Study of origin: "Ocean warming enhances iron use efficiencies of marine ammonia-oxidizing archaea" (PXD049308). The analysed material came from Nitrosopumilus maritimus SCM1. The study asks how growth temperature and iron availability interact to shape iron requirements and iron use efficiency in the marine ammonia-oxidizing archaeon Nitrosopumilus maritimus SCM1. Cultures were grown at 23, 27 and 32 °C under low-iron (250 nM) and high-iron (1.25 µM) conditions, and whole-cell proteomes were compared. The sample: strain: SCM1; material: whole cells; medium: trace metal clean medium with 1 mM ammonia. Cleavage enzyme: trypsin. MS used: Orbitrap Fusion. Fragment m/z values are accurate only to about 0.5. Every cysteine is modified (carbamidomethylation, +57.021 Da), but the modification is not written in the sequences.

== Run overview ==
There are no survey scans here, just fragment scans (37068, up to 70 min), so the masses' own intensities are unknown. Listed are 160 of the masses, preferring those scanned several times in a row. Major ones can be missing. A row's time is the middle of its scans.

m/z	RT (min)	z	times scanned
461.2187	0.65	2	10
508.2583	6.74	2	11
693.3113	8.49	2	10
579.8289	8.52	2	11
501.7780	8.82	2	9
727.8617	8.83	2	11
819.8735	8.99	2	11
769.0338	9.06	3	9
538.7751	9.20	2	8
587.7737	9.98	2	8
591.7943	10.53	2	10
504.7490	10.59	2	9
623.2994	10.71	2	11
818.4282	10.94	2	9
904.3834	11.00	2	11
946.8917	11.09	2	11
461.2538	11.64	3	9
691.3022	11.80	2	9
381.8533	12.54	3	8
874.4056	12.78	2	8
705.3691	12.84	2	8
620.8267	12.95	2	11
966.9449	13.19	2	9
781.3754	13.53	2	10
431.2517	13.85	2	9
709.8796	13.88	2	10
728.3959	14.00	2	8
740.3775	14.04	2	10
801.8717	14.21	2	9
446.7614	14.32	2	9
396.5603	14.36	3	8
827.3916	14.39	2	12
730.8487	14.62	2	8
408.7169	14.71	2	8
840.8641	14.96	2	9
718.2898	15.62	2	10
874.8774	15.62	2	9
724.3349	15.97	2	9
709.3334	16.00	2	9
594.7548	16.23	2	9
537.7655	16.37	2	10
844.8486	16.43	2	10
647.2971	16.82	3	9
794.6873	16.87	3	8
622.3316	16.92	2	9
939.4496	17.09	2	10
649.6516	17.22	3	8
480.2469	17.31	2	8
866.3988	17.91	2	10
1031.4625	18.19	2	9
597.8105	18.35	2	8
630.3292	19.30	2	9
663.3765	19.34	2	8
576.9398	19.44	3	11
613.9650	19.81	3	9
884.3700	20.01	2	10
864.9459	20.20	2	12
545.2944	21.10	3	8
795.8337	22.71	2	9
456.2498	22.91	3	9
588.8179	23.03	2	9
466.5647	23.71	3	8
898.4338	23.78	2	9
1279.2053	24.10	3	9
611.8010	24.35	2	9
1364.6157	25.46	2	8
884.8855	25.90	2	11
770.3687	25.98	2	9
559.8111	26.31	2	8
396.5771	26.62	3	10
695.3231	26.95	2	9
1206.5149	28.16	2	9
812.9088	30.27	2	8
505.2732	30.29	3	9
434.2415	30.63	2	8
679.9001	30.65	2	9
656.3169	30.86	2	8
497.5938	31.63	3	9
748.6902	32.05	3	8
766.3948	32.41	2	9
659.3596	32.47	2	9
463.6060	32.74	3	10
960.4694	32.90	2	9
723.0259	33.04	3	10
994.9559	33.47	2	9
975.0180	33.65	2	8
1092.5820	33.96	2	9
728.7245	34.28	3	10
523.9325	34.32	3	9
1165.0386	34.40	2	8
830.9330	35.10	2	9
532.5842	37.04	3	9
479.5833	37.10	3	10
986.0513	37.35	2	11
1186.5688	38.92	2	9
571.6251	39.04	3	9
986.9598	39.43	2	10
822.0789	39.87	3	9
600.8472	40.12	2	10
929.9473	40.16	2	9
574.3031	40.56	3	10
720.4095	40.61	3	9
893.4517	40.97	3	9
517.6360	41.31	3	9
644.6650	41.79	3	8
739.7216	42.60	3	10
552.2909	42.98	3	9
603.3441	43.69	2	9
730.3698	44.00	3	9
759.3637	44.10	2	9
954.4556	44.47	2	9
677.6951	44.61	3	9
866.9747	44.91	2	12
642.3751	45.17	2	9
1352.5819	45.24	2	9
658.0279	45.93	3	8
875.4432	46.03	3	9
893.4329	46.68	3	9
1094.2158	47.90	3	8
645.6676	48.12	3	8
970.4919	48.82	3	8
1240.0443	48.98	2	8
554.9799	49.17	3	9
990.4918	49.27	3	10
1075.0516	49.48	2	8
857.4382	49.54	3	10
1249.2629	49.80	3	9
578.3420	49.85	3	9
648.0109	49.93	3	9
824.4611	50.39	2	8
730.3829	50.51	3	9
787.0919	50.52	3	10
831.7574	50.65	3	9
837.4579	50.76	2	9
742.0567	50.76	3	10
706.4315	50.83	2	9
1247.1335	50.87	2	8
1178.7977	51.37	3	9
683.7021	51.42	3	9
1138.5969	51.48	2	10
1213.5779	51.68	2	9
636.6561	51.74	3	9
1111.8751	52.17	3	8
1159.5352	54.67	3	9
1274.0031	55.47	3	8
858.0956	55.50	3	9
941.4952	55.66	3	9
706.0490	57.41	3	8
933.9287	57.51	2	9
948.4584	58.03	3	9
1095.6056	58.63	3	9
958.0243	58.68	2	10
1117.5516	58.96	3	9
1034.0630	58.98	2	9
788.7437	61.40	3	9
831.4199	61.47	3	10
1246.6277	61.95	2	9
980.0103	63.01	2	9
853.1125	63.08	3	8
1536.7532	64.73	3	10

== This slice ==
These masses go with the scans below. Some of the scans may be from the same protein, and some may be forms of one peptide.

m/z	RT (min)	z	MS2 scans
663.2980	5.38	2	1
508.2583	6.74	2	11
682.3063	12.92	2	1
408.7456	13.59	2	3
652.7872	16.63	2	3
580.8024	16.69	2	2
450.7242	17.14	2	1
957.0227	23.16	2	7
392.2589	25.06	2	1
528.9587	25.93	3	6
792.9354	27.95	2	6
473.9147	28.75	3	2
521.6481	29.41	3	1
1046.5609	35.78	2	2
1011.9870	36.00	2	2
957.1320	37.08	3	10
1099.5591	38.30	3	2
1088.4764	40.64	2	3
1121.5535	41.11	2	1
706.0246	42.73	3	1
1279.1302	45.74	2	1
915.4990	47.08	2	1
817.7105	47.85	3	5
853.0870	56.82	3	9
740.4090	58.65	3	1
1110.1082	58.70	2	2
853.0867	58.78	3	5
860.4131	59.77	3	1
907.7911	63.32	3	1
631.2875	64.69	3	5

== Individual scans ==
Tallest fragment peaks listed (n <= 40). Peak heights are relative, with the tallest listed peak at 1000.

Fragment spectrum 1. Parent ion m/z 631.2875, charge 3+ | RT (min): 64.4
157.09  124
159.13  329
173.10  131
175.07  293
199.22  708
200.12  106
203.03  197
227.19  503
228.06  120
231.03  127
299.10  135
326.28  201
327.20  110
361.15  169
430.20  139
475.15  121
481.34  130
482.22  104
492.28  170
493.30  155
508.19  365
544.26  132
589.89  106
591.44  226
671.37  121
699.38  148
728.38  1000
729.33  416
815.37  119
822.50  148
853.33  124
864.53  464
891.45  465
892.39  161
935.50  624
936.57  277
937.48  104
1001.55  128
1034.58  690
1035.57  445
Leading candidate: MVQAVDGNWYGYFADR [confident, 99%]
Protein: Uncharacterized protein (Nmar_1547, A9A4Y9)
Fragment ions:
175.07,y1 +R
361.15,y3 +AD
508.19,y4 +F
671.37,y5 +Y
728.38,y6 +G
891.45,y7 +Y
231.03,b2 +MV
430.20,b4 +QA
815.37,b8
1001.55,b9 +W
157.09,y1-H2O
822.50,y14-H2O++
492.28,b9-H2O++
203.03,a2
159.13,imm(W)
729.33,y6 13C
892.39,y7 13C

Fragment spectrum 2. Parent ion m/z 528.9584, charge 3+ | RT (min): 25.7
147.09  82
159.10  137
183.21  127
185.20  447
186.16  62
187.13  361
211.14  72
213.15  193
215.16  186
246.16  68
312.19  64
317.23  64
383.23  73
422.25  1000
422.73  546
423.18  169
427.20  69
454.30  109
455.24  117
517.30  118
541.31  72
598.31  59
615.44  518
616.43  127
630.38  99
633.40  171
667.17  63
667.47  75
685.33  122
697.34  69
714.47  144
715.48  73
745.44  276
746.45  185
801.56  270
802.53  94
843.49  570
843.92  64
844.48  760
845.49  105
Leading candidate: DPVAASGSVSVGQIGLK [confident, 99%]
Protein: Uncharacterized protein (Nmar_1547, A9A4Y9)
Fragment ions:
147.09,y1 +K
317.23,y3 +GL
159.10,y3++
615.44,y6 +GQI
714.47,y7 +V
801.56,y8 +S
213.15,b2 +DP
312.19,b3 +V
383.23,b4 +A
454.30,b5 +A
541.31,b6 +S
598.31,b7 +G
685.33,b8 +S
427.20,b10-H2O++
185.20,a2
616.43,y6 13C
715.48,y7 13C
802.53,y8 13C

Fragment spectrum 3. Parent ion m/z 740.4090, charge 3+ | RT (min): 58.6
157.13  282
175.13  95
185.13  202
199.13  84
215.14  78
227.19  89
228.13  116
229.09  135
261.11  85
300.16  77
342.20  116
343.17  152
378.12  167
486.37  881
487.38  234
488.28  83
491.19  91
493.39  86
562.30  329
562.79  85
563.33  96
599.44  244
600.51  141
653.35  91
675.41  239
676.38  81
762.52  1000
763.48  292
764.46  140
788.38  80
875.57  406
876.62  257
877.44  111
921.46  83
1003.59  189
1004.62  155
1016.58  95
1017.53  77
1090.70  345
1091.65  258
Leading candidate: AIDDFIINNLSQIYIPITR [confident, 99%]
Protein: Isoleucine--tRNA ligase (Nmar_1120, A9A4N8)
Fragment ions:
175.13,y1 +R
486.37,y4 +PIT
599.44,y5 +I
762.52,y6 +Y
875.57,y7 +I
1003.59,y8 +Q
1090.70,y9 +S
185.13,b2 +AI
300.16,b3 +D
562.30,b5 +DF
675.41,b6 +I
788.38,b7 +I
1016.58,b9 +NN
157.13,y1-H2O or a2
487.38,y4 13C
676.38,b6 13C
763.48,y6 13C
876.62,y7 13C
1017.53,b9 13C
1091.65,y9 13C

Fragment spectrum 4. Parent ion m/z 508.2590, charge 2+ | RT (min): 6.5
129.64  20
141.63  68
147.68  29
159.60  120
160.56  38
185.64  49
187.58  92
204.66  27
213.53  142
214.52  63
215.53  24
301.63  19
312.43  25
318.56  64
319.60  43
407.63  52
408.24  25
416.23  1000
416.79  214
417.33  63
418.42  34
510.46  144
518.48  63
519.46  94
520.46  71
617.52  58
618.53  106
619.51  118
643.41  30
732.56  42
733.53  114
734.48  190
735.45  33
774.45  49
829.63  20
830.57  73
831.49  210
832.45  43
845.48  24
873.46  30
Leading candidate: GEPDVTVNGK [fairly confident, 90%]
Protein: Uncharacterized protein (Nmar_1547, A9A4Y9)
Fragment ions:
417.33,y4
518.48,y5 +T
617.52,y6 +V
732.56,y7 +D
829.63,y8 +P

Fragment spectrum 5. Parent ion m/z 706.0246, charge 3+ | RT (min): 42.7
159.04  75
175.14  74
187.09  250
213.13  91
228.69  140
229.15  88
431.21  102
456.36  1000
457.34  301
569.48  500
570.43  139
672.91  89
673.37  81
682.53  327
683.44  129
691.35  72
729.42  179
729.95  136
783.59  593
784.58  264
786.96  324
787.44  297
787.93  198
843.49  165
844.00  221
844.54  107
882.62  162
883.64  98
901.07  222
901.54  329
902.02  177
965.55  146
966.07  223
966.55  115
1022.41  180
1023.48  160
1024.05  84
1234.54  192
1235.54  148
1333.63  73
Leading candidate: no peptide assigned

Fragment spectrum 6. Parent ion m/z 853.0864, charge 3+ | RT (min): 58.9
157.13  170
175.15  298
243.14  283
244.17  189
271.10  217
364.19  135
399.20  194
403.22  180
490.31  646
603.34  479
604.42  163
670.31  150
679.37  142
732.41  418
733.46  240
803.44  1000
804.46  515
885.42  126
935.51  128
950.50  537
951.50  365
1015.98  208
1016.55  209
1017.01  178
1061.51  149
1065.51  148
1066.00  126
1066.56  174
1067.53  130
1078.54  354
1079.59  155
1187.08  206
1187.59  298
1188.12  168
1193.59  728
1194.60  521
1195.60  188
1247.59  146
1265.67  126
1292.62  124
Leading candidate: GGGVQSTTLTFDTVDQFAELSLDR [confident, 99%]
Protein: Uncharacterized protein (Nmar_1547, A9A4Y9)
Fragment ions:
175.15,y1 +R
403.22,y3 +LD
490.31,y4 +S
603.34,y5 +L
732.41,y6 +E
803.44,y7 +A
950.50,y8 +F
1078.54,y9 +Q
1193.59,y10 +D
1292.62,y11 +V
935.51,y16++
271.10,b4
399.20,b5 +Q
1265.67,b13
157.13,y1-H2O
1061.51,y9-NH3
670.31,b8-H2O
885.42,b10-NH3
1247.59,b13-H2O
243.14,a4
604.42,y5 13C
733.46,y6 13C
951.50,y8 13C
1079.59,y9 13C
1194.60,y10 13C

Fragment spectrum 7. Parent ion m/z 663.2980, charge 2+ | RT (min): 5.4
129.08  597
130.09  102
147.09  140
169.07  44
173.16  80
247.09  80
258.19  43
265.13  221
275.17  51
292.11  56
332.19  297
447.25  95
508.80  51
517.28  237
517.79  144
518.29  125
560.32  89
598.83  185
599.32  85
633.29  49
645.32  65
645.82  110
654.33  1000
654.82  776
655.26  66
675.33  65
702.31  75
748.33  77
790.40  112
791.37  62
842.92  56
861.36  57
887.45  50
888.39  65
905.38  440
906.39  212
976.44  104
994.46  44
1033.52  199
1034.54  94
Leading candidate: EYKDDDIDGQK [confident, 99%]
Protein: Isoleucine--tRNA ligase (Nmar_1120, A9A4N8)
Fragment ions:
147.09,y1 +K
332.19,y3 +GQ
447.25,y4 +D
560.32,y5 +I
675.33,y6 +D
790.40,y7 +D
905.38,y8 +D
1033.52,y9 +K
517.28,y9++
598.83,y10++ +Y
994.46,b8
129.08,y1-H2O
258.19,y2-NH3
887.45,y8-H2O
888.39,y8-NH3
633.29,b5-H2O
748.33,b6-H2O
861.36,b7-H2O
976.44,b8-H2O
265.13,a2
654.33,parent-H2O++
791.37,y7 13C
906.39,y8 13C
1034.54,y9 13C

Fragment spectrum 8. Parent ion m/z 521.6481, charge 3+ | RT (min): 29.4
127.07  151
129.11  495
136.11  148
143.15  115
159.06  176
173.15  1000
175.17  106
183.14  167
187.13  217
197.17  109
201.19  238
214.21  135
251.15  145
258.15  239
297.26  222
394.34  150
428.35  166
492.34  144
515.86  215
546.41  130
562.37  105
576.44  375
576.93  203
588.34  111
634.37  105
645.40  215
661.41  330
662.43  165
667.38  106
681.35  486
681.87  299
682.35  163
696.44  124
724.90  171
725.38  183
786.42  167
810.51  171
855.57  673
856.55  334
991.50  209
Leading candidate: QLGLPAKPIVELER [confident, 99%]
Protein: Isoleucine--tRNA ligase (Nmar_1120, A9A4N8)
Fragment ions:
175.17,y1 +R
546.41,y4 +ELE
645.40,y5 +V
855.57,y7 +PI
428.35,y7++
576.44,y10++ +PAK
661.41,y12++ +GL
562.37,b6-H2O
214.21,a2
394.34,b4-H2O or b8-H2O++
492.34,y8++ or b5-NH3
515.86,parent-H2O+++
856.55,y7 13C

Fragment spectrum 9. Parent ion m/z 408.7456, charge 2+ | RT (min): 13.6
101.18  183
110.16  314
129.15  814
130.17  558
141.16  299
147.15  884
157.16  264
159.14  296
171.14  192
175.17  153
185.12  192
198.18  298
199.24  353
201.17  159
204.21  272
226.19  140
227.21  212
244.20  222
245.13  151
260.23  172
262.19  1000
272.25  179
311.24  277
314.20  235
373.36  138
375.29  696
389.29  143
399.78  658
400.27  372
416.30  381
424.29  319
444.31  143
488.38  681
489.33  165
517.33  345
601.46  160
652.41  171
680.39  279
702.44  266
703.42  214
Leading candidate: QSILLDK [confident, 99%]
Protein: Isoleucine--tRNA ligase (Nmar_1120, A9A4N8)
Fragment ions:
147.15,y1 +K
262.19,y2 +D
375.29,y3 +L
488.38,y4 +L
601.46,y5 +I
129.15,y1-H2O
244.20,y2-H2O
198.18,b2-H2O
311.24,b3-H2O
424.29,b4-H2O
652.41,b6-H2O
101.18,a1
399.78,parent-H2O++
489.33,y4 13C

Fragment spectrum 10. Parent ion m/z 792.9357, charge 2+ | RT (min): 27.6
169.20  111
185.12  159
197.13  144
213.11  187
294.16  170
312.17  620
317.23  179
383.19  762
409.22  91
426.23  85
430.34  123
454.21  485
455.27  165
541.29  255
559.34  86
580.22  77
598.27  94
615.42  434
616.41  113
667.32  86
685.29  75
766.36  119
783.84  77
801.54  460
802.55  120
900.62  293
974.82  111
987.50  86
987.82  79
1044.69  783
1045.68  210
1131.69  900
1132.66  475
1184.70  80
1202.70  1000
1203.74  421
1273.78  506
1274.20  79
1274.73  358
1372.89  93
The same neutral mass as scan 2, in a different charge state, but 2 min later. Shared peaks include that scan's b4, b5, b6, b7, b8, y3, y6 and y8.
Leading candidate: DPVAASGSVSVGQIGLK [confident, 99%]
Protein: Uncharacterized protein (Nmar_1547, A9A4Y9)
Fragment ions:
317.23,y3 +GLK
430.34,y4 +I
615.42,y6 +GQ
801.54,y8 +SV
900.62,y9 +V
987.50,y10 +S
1044.69,y11 +G
1131.69,y12 +S
1202.70,y13 +A
1273.78,y14 +A
1372.89,y15 +V
213.11,b2 +DP
312.17,b3 +V
383.19,b4 +A
454.21,b5 +A
541.29,b6 +S
598.27,b7 +G
685.29,b8 +S
1184.70,y13-H2O
294.16,b3-H2O
580.22,b7-H2O
667.32,b8-H2O
766.36,b9-H2O
185.12,a2
426.23,a5
783.84,parent-H2O++
455.27,b5 13C
616.41,y6 13C
802.55,y8 13C
1045.68,y11 13C
1132.66,y12 13C
1203.74,y13 13C

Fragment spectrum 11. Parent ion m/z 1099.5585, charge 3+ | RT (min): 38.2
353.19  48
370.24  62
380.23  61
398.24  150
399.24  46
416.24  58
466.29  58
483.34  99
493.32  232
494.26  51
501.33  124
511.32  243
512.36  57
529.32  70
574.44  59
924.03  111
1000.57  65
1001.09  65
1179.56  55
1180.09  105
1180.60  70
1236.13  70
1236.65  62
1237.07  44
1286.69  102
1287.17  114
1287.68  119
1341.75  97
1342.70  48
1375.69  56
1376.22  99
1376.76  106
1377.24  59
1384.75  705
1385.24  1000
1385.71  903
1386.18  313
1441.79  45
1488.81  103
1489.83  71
Leading candidate: LGTGSIPVTITEQGPNSGVFGTYDESDKSVLK [fairly confident, 90%]
Protein: Uncharacterized protein (Nmar_1547, A9A4Y9)
Fragment ions:
574.44,y5
1341.75,y12
1488.81,y13 +F
1000.57,y19++
1179.56,y22++ +TEQ
1236.13,y23++ +I
1286.69,y24++ +T
1384.75,y26++ +PV
416.24,b5
529.32,b6 +I
1375.69,y26-H2O++
398.24,b5-H2O
501.33,a6
399.24,b5-H2O 13C
1342.70,y12 13C
1489.83,y13 13C

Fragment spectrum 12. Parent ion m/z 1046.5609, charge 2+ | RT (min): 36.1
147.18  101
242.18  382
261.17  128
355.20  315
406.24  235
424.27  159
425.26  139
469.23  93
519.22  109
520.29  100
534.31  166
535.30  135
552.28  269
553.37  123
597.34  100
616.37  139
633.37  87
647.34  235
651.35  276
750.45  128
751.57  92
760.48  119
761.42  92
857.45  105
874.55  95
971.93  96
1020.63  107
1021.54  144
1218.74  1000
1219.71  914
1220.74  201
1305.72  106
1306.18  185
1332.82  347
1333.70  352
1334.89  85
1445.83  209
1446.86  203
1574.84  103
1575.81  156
Leading candidate: IQLYELNPTGNVVVQYNK [confident, 99%]
Protein: Uncharacterized protein (Nmar_1547, A9A4Y9)
Fragment ions:
147.18,y1 +K
261.17,y2 +N
424.27,y3 +Y
552.28,y4 +Q
651.35,y5 +V
750.45,y6 +V
1020.63,y9 +GNV
1218.74,y11 +PT
1332.82,y12 +N
1445.83,y13 +L
1574.84,y14 +E
242.18,b2 +IQ
355.20,b3 +L
647.34,b5 +YE
760.48,b6 +L
874.55,b7 +N
406.24,y3-H2O
534.31,y4-H2O
633.37,y5-H2O
857.45,b7-NH3
553.37,y4 13C
1219.71,y11 13C
1333.70,y12 13C
1446.86,y13 13C

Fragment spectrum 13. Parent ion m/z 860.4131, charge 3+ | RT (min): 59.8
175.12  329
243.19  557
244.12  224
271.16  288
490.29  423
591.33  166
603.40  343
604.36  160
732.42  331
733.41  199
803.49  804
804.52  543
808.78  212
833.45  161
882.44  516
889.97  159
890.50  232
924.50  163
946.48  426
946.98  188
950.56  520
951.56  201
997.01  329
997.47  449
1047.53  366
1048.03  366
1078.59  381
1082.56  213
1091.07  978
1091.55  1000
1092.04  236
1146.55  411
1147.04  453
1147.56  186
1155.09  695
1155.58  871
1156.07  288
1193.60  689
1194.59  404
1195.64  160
Compared with scan 6, this peptide measures about 21.98 Da heavier. The peaks in common include that scan's y1, y4, y5, y6, y7, y8, y9 and y10. Shifted by that mass, divided by the ion's charge: scan 6's y16++ to 946.48.
Leading candidate: GGGVQSTTLTFDTVDQFAELSLDR and a sodium ion in place of a proton (+21.982 Da), position not fixed by the fragments [fairly confident, 90%]
Protein: Uncharacterized protein (Nmar_1547, A9A4Y9)
Fragment ions:
175.12,y1 +R
490.29,y4 +SLD
603.40,y5 +L
732.42,y6 +E
803.49,y7 +A
950.56,y8 +F
1078.59,y9 +Q
1193.60,y10 +D
889.97,y15++
946.48,y16++ +L
997.47,y17++ +T
1047.53,y18++ +T
1091.07,y19++ +S
1155.09,y20++ +Q
271.16,b4
924.50,b18++
604.36,y5 13C
733.41,y6 13C
951.56,y8 13C
1194.59,y10 13C

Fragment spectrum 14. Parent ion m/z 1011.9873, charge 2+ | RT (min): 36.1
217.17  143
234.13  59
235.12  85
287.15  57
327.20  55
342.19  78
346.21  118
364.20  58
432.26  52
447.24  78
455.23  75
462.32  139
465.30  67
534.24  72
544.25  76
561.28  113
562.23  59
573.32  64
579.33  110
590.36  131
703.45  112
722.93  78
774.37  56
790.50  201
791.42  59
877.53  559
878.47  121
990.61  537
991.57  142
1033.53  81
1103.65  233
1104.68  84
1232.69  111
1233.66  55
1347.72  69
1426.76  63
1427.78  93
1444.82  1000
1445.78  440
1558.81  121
Leading candidate: FSETNPDEIISSLQNNSK [confident, 99%]
Protein: Isoleucine--tRNA ligase (Nmar_1120, A9A4N8)
Fragment ions:
234.13,y2 +SK
462.32,y4 +NN
590.36,y5 +Q
703.45,y6 +L
790.50,y7 +S
877.53,y8 +S
990.61,y9 +I
1103.65,y10 +I
1232.69,y11 +E
1347.72,y12 +D
1444.82,y13 +P
722.93,y13++
1558.81,y14 +N
235.12,b2 +FS
364.20,b3 +E
465.30,b4 +T
579.33,b5 +N
791.42,b7 +PD
1033.53,b9 +EI
1233.66,b11 +IS
573.32,y5-NH3
1426.76,y13-H2O
1427.78,y13-NH3
346.21,b3-H2O
447.24,b4-H2O
561.28,b5-H2O
774.37,b7-NH3
217.17,b2-H2O or y2-NH3
878.47,y8 13C
991.57,y9 13C
1104.68,y10 13C
1445.78,y13 13C

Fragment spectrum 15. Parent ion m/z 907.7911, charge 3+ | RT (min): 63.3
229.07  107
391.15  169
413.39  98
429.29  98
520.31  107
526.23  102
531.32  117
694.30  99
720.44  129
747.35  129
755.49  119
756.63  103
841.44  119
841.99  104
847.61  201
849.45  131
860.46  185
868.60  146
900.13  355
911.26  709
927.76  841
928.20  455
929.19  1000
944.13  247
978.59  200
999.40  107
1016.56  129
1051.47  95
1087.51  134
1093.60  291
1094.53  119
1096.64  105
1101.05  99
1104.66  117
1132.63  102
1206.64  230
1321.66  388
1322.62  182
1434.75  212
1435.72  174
Leading candidate: GYNPTDVLGVASILDLDEESLEMIK [confident, 99%]
Protein: Isoleucine--tRNA ligase (Nmar_1120, A9A4N8)
Fragment ions:
391.15,y3 +MIK
520.31,y4 +E
720.44,y6 +SL
849.45,y7 +E
978.59,y8 +E
1093.60,y9 +D
1206.64,y10 +L
1321.66,y11 +D
1434.75,y12 +L
747.35,b7
860.46,b8 +L
1016.56,b10 +GV
1087.51,b11 +A
927.76,b18-H2O++
1094.53,y9 13C
1322.62,y11 13C
1435.72,y12 13C

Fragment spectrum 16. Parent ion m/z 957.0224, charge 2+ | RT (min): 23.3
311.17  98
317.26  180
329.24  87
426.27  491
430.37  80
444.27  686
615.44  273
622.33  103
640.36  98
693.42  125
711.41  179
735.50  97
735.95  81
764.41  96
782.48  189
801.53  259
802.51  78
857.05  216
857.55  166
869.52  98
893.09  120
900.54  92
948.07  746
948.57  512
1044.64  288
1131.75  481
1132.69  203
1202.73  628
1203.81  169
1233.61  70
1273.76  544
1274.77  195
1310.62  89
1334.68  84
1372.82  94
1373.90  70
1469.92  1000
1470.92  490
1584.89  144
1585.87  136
Relative to scan 10, this peptide measures about 328.17 Da heavier. The peaks in common include that scan's y6, y8, y9, y11, y12, y13, y14 and y15. Shifted by that mass: scan 10's b3 to 640.36 (b6 here), b4 to 711.41 (b7 here), b5 to 782.48 (b8 here), b6 to 869.52 (b9 here).
Leading candidate: EAKDPVAASGSVSVGQIGLK [confident, 99%]
Protein: Uncharacterized protein (Nmar_1547, A9A4Y9)
Fragment ions:
317.26,y3 +GLK
430.37,y4 +I
615.44,y6 +GQ
801.53,y8 +SV
900.54,y9 +V
1044.64,y11 +GS
1131.75,y12 +S
1202.73,y13 +A
1273.76,y14 +A
1372.82,y15 +V
1469.92,y16 +P
735.50,y16++
1584.89,y17 +D
857.05,y18++ +K
329.24,b3 +EAK
444.27,b4 +D
640.36,b6 +PV
711.41,b7 +A
782.48,b8 +A
869.52,b9 +S
311.17,b3-H2O
426.27,b4-H2O
622.33,b6-H2O
693.42,b7-H2O
764.41,b8-H2O
948.07,parent-H2O++
802.51,y8 13C
1132.69,y12 13C
1203.81,y13 13C
1274.77,y14 13C
1373.90,y15 13C
1470.92,y16 13C
1585.87,y17 13C

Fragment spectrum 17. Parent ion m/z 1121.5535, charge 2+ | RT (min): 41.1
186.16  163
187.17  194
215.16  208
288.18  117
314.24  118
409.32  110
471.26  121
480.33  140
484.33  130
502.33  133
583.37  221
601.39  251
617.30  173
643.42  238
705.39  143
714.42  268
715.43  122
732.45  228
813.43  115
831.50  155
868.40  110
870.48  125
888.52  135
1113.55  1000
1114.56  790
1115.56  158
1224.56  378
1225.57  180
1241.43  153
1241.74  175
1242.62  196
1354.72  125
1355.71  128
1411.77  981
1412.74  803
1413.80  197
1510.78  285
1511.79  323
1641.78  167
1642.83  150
Leading candidate: TLVTDAMVGLQPEEDYAYVK [confident, 99%]
Protein: Isoleucine--tRNA ligase (Nmar_1120, A9A4N8)
Fragment ions:
409.32,y3 +YVK
480.33,y4 +A
643.42,y5 +Y
1113.55,y9
1241.74,y10 +Q
1354.72,y11 +L
1411.77,y12 +G
1510.78,y13 +V
1641.78,y14 +M
215.16,b2 +TL
314.24,b3 +V
601.39,b6 +TDA
732.45,b7 +M
831.50,b8 +V
888.52,b9 +G
1355.71,b13
1224.56,y10-NH3
583.37,b6-H2O
714.42,b7-H2O
813.43,b8-H2O
187.17,a2
502.33,a5
870.48,b9-H2O or y7-NH3
715.43,b7-H2O 13C
1114.56,y9 13C
1225.57,y10-NH3 13C
1412.74,y12 13C
1511.79,y13 13C
1642.83,y14 13C

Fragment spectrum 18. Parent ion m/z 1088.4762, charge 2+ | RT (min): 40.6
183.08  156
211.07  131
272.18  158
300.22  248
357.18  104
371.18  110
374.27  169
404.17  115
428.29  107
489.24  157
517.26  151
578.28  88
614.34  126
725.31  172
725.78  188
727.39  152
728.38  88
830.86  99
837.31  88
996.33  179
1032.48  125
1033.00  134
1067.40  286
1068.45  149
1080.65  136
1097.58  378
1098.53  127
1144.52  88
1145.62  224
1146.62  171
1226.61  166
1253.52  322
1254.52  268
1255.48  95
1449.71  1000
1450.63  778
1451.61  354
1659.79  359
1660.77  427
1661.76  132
Leading candidate: IWGCPLPVWACEECNER [confident, 99%]
Protein: Isoleucine--tRNA ligase (Nmar_1120, A9A4N8)
Fragment ions:
578.28,y4
996.33,y7 +CEE
1067.40,y8 +A
1253.52,y9 +W
1449.71,y11 +PV
725.31,y11++
1659.79,y13 +PL
830.86,y13++
300.22,b2 +IW
357.18,b3 +G
517.26,b4 +C
614.34,b5 +P
727.39,b6 +L
272.18,a2
489.24,a4
728.38,b6 13C
1068.45,y8 13C
1254.52,y9 13C
1450.63,y11 13C
1660.77,y13 13C

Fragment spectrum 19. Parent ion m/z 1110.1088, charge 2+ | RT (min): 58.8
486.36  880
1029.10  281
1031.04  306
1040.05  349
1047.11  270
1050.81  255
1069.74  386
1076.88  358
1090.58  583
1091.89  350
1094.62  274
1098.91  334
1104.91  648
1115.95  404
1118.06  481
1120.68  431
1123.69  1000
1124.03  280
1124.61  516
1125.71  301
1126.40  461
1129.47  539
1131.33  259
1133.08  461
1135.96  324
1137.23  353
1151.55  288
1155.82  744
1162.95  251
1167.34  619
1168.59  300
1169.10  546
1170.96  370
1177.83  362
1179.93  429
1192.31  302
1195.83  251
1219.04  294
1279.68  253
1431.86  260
Leading candidate: AIDDFIINNLSQIYIPITR [tentative, 60%]
Protein: Isoleucine--tRNA ligase (Nmar_1120, A9A4N8), if the peptide is right
Fragment ions:
486.36,y4
1090.58,y9
1431.86,y12 +NNL
1129.47,b10

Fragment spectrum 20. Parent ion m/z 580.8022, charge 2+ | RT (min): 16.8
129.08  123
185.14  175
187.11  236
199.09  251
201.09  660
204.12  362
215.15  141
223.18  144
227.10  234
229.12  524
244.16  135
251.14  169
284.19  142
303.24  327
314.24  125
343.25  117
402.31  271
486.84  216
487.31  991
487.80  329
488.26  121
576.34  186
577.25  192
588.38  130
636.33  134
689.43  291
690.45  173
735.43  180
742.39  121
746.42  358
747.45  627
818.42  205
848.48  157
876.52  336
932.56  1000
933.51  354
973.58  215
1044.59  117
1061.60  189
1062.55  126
Leading candidate: VENETWVVGK [confident, 99%]
Protein: Isoleucine--tRNA ligase (Nmar_1120, A9A4N8)
Fragment ions:
204.12,y2 +GK
303.24,y3 +V
402.31,y4 +V
588.38,y5 +W
689.43,y6 +T
818.42,y7 +E
932.56,y8 +N
1061.60,y9 +E
229.12,b2 +VE
343.25,b3 +N
129.08,y1-H2O
187.11,y2-NH3
1044.59,y9-NH3
742.39,b6-NH3
201.09,a2
933.51,y8 13C
1062.55,y9 13C

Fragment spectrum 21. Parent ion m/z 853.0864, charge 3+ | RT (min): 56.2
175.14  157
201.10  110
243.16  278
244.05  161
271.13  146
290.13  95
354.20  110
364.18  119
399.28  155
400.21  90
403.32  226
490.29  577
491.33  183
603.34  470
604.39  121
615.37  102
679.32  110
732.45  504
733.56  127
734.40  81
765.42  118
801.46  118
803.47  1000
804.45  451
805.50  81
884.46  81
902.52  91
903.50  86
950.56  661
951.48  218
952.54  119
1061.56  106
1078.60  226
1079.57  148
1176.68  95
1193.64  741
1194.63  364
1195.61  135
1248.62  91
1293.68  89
The same precursor as scan 6, but 3 min earlier. Shared peaks include that scan's y3, y4, y5, y6, y7, y8, y9 and y10.
Leading candidate: GGGVQSTTLTFDTVDQFAELSLDR [confident, 99%]
Protein: Uncharacterized protein (Nmar_1547, A9A4Y9)
Fragment ions:
175.14,y1 +R
290.13,y2 +D
403.32,y3 +L
490.29,y4 +S
603.34,y5 +L
732.45,y6 +E
803.47,y7 +A
950.56,y8 +F
1078.60,y9 +Q
1193.64,y10 +D
271.13,b4
399.28,b5 +Q
801.46,b9
902.52,b10 +T
1061.56,y9-NH3
1176.68,y10-NH3
884.46,b10-H2O
1248.62,b13-NH3
243.16,a4
491.33,y4 13C
604.39,y5 13C
733.56,y6 13C
951.48,y8 13C
1079.57,y9 13C
1194.63,y10 13C

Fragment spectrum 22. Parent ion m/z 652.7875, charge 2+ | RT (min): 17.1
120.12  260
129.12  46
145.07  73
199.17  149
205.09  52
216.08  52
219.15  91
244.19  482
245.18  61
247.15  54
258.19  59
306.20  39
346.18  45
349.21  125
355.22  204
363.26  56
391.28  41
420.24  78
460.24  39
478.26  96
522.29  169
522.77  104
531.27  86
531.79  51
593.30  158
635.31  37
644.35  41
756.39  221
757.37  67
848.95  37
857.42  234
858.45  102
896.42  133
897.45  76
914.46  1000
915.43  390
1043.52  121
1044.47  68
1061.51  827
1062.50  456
Leading candidate: SGVFGTYDESDK [confident, 99%]
Protein: Uncharacterized protein (Nmar_1547, A9A4Y9)
Fragment ions:
349.21,y3 +SDK
478.26,y4 +E
593.30,y5 +D
756.39,y6 +Y
857.42,y7 +T
914.46,y8 +G
1061.51,y9 +F
145.07,b2 +SG
244.19,b3 +V
391.28,b4 +F
1043.52,b10
129.12,y1-H2O
460.24,y4-H2O
896.42,y8-H2O
522.29,y9-H2O++
216.08,a3
363.26,a4
420.24,a5
531.27,b6-H2O or y9++
120.12,imm(F)
757.37,y6 13C
858.45,y7 13C
915.43,y8 13C
1062.50,y9 13C

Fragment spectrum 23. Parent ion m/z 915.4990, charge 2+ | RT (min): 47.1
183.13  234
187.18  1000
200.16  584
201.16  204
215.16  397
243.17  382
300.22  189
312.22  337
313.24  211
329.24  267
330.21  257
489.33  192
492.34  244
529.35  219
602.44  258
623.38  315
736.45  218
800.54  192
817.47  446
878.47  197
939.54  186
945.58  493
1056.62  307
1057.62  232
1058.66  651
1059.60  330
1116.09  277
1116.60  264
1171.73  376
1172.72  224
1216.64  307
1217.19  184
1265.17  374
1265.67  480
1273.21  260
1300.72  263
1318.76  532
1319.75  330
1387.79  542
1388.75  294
Leading candidate: LESLSELLQSQLNVEK [confident, 99%]
Protein: Isoleucine--tRNA ligase (Nmar_1120, A9A4N8)
Fragment ions:
489.33,y4
602.44,y5 +L
817.47,y7 +SQ
945.58,y8 +Q
1058.66,y9 +L
1171.73,y10 +L
1300.72,y11 +E
1387.79,y12 +S
243.17,b2 +LE
330.21,b3 +S
800.54,y7-NH3
312.22,b3-H2O
215.16,a2
1059.60,y9 13C
1172.72,y10 13C
1388.75,y12 13C

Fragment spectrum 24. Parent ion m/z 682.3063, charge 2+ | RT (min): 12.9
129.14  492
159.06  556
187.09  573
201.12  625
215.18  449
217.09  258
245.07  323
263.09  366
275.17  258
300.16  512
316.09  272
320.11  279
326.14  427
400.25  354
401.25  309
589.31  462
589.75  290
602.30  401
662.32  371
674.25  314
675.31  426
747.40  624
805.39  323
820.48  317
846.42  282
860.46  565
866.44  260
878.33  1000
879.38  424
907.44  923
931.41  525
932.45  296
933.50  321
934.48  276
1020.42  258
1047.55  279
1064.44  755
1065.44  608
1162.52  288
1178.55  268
Leading candidate: GELWDEDEDKK [fairly confident, 90%]
Protein: Isoleucine--tRNA ligase (Nmar_1120, A9A4N8)
Fragment ions:
275.17,y2 +KK
878.33,y7
1064.44,y8 +W
589.31,y9++ +L
187.09,b2 +GE
300.16,b3 +L
129.14,y1-H2O
1047.55,y8-NH3
879.38,y7 13C
1065.44,y8 13C

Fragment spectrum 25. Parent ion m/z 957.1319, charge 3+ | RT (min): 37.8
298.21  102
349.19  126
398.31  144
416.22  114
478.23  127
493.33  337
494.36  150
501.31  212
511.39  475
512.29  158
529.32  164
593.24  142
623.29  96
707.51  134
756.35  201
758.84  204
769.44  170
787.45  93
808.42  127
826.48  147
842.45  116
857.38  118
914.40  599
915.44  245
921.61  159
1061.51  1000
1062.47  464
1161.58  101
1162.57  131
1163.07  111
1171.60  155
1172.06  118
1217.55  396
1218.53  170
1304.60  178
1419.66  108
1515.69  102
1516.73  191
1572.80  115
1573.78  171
Compared with scan 11, this peptide measures about 427.28 Da lighter. Recurring here: scan 11's b5 and b6. Shifted by that mass: that scan's y12 to 914.40 (y8 here), y13 to 1061.51 (y9 here).
Leading candidate: LGTGSIPVTITEQGPNSGVFGTYDESDK [confident, 99%]
Protein: Uncharacterized protein (Nmar_1547, A9A4Y9)
Fragment ions:
349.19,y3 +SDK
478.23,y4 +E
593.24,y5 +D
756.35,y6 +Y
857.38,y7 +T
914.40,y8 +G
1061.51,y9 +F
1217.55,y11 +GV
1304.60,y12 +S
1515.69,y14 +PN
1572.80,y15 +G
416.22,b5
529.32,b6 +I
826.48,b9 +PVT
398.31,b5-H2O
511.39,b6-H2O
707.51,b8-H2O
808.42,b9-H2O
921.61,b10-H2O
501.31,a6
512.29,b6-H2O 13C
1062.47,y9 13C
1218.53,y11 13C

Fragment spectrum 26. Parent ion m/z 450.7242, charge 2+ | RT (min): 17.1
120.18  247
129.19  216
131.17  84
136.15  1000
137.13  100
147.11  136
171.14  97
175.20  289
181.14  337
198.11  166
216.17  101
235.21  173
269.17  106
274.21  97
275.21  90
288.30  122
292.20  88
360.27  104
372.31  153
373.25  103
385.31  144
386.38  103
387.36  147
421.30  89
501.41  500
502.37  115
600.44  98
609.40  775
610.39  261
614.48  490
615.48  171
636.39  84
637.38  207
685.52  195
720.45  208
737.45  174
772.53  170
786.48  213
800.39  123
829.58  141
Leading candidate: YQGMFVR [confident, 99%]
Protein: Isoleucine--tRNA ligase (Nmar_1120, A9A4N8)
Fragment ions:
175.20,y1 +R
421.30,y3 +FV
609.40,y5 +GM
737.45,y6 +Q
292.20,b2 +YQ
720.45,y6-NH3
274.21,y2 or b2-H2O
120.18,imm(F)
610.39,y5 13C

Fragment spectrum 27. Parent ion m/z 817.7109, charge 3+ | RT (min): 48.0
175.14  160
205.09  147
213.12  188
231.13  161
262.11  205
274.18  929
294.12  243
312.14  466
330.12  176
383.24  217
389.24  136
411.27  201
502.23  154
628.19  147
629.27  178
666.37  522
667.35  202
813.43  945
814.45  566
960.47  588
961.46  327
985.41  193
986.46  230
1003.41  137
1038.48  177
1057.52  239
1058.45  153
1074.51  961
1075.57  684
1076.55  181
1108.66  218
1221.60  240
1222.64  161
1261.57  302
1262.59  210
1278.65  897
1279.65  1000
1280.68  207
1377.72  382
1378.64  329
Leading candidate: ETVVDEDNTAVGFNFFNYDVR [confident, 99%]
Protein: Uncharacterized protein (Nmar_1547, A9A4Y9)
Fragment ions:
175.14,y1 +R
274.18,y2 +V
389.24,y3 +D
666.37,y5 +NY
813.43,y6 +F
960.47,y7 +F
1221.60,y9 +FN
1278.65,y10 +G
1377.72,y11 +V
231.13,b2 +ET
330.12,b3 +V
1003.41,b9
502.23,b9++
1057.52,y8-NH3
213.12,b2-H2O
312.14,b3-H2O
411.27,b4-H2O
985.41,b9-H2O
986.46,b9-NH3
1074.51,y8 or b10
667.35,y5 13C
814.45,y6 13C
961.46,y7 13C
1058.45,y8-NH3 13C
1222.64,y9 13C
1378.64,y11 13C

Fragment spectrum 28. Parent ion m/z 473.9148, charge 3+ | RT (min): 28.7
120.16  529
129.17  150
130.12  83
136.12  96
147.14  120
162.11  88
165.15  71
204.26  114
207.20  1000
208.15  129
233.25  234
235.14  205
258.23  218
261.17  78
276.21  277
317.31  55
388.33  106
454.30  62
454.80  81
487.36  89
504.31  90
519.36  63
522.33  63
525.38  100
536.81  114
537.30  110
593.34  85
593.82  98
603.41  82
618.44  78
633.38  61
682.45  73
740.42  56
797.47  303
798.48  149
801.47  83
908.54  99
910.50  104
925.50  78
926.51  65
Leading candidate: SFLFQGHVLDEK [confident, 99%]
Protein: Isoleucine--tRNA ligase (Nmar_1120, A9A4N8)
Fragment ions:
147.14,y1 +K
276.21,y2 +E
504.31,y4 +LD
603.41,y5 +V
740.42,y6 +H
797.47,y7 +G
925.50,y8 +Q
536.81,y9++ +F
593.34,y10++ +L
235.14,b2 +SF
129.17,y1-H2O
258.23,y2-H2O
487.36,y4-NH3
454.30,y8-H2O++
207.20,a2
120.16,imm(F)
798.48,y7 13C

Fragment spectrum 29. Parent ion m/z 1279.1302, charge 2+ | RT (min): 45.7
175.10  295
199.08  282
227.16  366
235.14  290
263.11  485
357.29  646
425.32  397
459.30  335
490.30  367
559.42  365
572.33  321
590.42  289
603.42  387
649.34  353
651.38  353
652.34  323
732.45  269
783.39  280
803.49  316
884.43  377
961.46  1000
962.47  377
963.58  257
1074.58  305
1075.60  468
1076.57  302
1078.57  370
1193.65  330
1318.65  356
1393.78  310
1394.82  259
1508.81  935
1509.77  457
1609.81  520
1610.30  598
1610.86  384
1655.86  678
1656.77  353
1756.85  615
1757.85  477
Same neutral mass as scan 6, in a different charge state, but 13 min earlier. Shared peaks include scan 6's y1, y4, y5, y6, y7, y9 and y10.
Leading candidate: GGGVQSTTLTFDTVDQFAELSLDR [fairly confident, 90%]
Protein: Uncharacterized protein (Nmar_1547, A9A4Y9)
Fragment ions:
175.10,y1 +R
490.30,y4 +SLD
603.42,y5 +L
732.45,y6 +E
803.49,y7 +A
1078.57,y9 +QF
1193.65,y10 +D
1393.78,y12 +TV
1508.81,y13 +D
1655.86,y14 +F
1756.85,y15 +T
783.39,b9-H2O
884.43,b10-H2O
1394.82,y12 13C
1509.77,y13 13C
1656.77,y14 13C
1757.85,y15 13C

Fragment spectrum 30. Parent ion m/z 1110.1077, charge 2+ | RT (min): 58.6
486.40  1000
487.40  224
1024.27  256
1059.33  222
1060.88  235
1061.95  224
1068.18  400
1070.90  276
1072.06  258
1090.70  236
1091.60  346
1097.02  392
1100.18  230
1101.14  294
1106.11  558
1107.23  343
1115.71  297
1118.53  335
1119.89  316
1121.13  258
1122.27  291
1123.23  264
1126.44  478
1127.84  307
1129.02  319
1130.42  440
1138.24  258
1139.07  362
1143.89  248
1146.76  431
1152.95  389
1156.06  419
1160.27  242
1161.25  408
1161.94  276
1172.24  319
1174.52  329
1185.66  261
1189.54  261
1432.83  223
Leading candidate: AIDDFIINNLSQIYIPITR [tentative, 55%]
Protein: Isoleucine--tRNA ligase (Nmar_1120, A9A4N8), if the peptide is right
Fragment ions:
486.40,y4
1090.70,y9
1185.66,y10-H2O
1101.14,parent-H2O++
487.40,y4 13C

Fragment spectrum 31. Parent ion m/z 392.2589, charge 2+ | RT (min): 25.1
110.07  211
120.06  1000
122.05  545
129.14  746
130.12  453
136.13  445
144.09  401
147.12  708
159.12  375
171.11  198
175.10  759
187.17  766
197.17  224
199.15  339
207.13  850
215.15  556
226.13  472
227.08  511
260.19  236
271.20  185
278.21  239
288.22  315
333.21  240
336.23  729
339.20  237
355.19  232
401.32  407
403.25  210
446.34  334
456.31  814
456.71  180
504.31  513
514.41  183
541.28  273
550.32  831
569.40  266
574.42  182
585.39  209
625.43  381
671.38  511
Leading candidate: TLIPALR [confident, 99%]
Protein: Uncharacterized protein (Nmar_1547, A9A4Y9)
Fragment ions:
175.10,y1 +R
288.22,y2 +L
456.31,y4 +PA
569.40,y5 +I
215.15,b2 +TL
271.20,y2-NH3
197.17,b2-H2O
187.17,a2

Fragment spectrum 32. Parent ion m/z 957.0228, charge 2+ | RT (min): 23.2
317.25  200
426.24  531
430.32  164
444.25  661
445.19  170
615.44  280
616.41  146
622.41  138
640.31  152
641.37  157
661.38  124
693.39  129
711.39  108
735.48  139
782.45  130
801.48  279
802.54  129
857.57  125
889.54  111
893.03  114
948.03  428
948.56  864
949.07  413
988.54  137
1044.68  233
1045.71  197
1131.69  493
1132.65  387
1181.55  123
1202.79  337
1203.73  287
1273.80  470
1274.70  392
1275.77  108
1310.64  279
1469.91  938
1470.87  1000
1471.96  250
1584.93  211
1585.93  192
The same precursor as scan 16 and at about the same time. Recurring here: scan 16's y8, y11, y12, y13, y14, y16, y16++ and y17.
Leading candidate: EAKDPVAASGSVSVGQIGLK [confident, 99%]
Protein: Uncharacterized protein (Nmar_1547, A9A4Y9)
Fragment ions:
317.25,y3 +GLK
430.32,y4 +I
615.44,y6 +GQ
801.48,y8 +SV
1044.68,y11 +GSV
1131.69,y12 +S
1202.79,y13 +A
1273.80,y14 +A
1469.91,y16 +PV
735.48,y16++
1584.93,y17 +D
444.25,b4
640.31,b6 +PV
711.39,b7 +A
782.45,b8 +A
426.24,b4-H2O
622.41,b6-H2O
693.39,b7-H2O
1181.55,b13-H2O
948.03,parent-H2O++
445.19,b4 13C
616.41,y6 13C
802.54,y8 13C
1045.71,y11 13C
1132.65,y12 13C
1203.73,y13 13C
1274.70,y14 13C
1470.87,y16 13C
1585.93,y17 13C

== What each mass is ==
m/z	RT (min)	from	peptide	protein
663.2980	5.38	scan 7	EYKDDDIDGQK	Isoleucine--tRNA ligase (A9A4N8)
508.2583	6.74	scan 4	GEPDVTVNGK	Uncharacterized protein (A9A4Y9)
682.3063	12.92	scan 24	GELWDEDEDKK	Isoleucine--tRNA ligase (A9A4N8)
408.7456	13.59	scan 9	QSILLDK	Isoleucine--tRNA ligase (A9A4N8)
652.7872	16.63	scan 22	SGVFGTYDESDK	Uncharacterized protein (A9A4Y9)
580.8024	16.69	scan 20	VENETWVVGK	Isoleucine--tRNA ligase (A9A4N8)
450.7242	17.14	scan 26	YQGMFVR	Isoleucine--tRNA ligase (A9A4N8)
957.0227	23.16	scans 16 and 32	EAKDPVAASGSVSVGQIGLK	Uncharacterized protein (A9A4Y9)
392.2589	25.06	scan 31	TLIPALR	Uncharacterized protein (A9A4Y9)
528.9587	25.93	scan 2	DPVAASGSVSVGQIGLK	Uncharacterized protein (A9A4Y9)
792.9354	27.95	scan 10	DPVAASGSVSVGQIGLK	Uncharacterized protein (A9A4Y9)
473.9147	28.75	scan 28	SFLFQGHVLDEK	Isoleucine--tRNA ligase (A9A4N8)
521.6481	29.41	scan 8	QLGLPAKPIVELER	Isoleucine--tRNA ligase (A9A4N8)
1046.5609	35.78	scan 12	IQLYELNPTGNVVVQYNK	Uncharacterized protein (A9A4Y9)
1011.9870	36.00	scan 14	FSETNPDEIISSLQNNSK	Isoleucine--tRNA ligase (A9A4N8)
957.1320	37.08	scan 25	LGTGSIPVTITEQGPNSGVFGTYDESDK	Uncharacterized protein (A9A4Y9)
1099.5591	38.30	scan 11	LGTGSIPVTITEQGPNSGVFGTYDESDKSVLK	Uncharacterized protein (A9A4Y9)
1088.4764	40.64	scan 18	IWGCPLPVWACEECNER	Isoleucine--tRNA ligase (A9A4N8)
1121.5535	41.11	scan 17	TLVTDAMVGLQPEEDYAYVK	Isoleucine--tRNA ligase (A9A4N8)
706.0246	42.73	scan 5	not assigned	-
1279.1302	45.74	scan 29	GGGVQSTTLTFDTVDQFAELSLDR	Uncharacterized protein (A9A4Y9)
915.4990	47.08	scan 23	LESLSELLQSQLNVEK	Isoleucine--tRNA ligase (A9A4N8)
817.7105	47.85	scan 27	ETVVDEDNTAVGFNFFNYDVR	Uncharacterized protein (A9A4Y9)
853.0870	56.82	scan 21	GGGVQSTTLTFDTVDQFAELSLDR	Uncharacterized protein (A9A4Y9)
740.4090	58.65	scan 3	AIDDFIINNLSQIYIPITR	Isoleucine--tRNA ligase (A9A4N8)
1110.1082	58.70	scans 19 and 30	AIDDFIINNLSQIYIPITR (uncertain)	Isoleucine--tRNA ligase (A9A4N8), if the peptide is right
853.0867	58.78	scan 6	GGGVQSTTLTFDTVDQFAELSLDR	Uncharacterized protein (A9A4Y9)
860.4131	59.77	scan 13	GGGVQSTTLTFDTVDQFAELSLDR with a sodium ion in place of a proton (+21.982 Da) (unlocalised)	Uncharacterized protein (A9A4Y9)
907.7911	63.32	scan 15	GYNPTDVLGVASILDLDEESLEMIK	Isoleucine--tRNA ligase (A9A4N8)
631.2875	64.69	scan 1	MVQAVDGNWYGYFADR	Uncharacterized protein (A9A4Y9)

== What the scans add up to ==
- Scans 1, 2, 4, 6, 10, 11, 12, 13, 16, 21, 22, 25, 27, 29, 31 and 32: 11 peptides of Uncharacterized protein (Nmar_1547, A9A4Y9). These scans cover residues 77-86, 90-105, 196-215, 228-269, 397-428, 501-507 and 610-630 of its 1734 residues.
- Scans 3, 7, 8, 9, 14, 15, 17, 18, 20, 23, 24, 26 and 28: 13 peptides of Isoleucine--tRNA ligase (Nmar_1120, A9A4N8). These scans cover residues 227-256, 363-369, 459-475, 585-596, 718-747, 788-794, 851-866, 886-899, 917-934, 1002-1026 and 1049-1059 of its 1065 residues. Scans 19 and 30 may belong here too.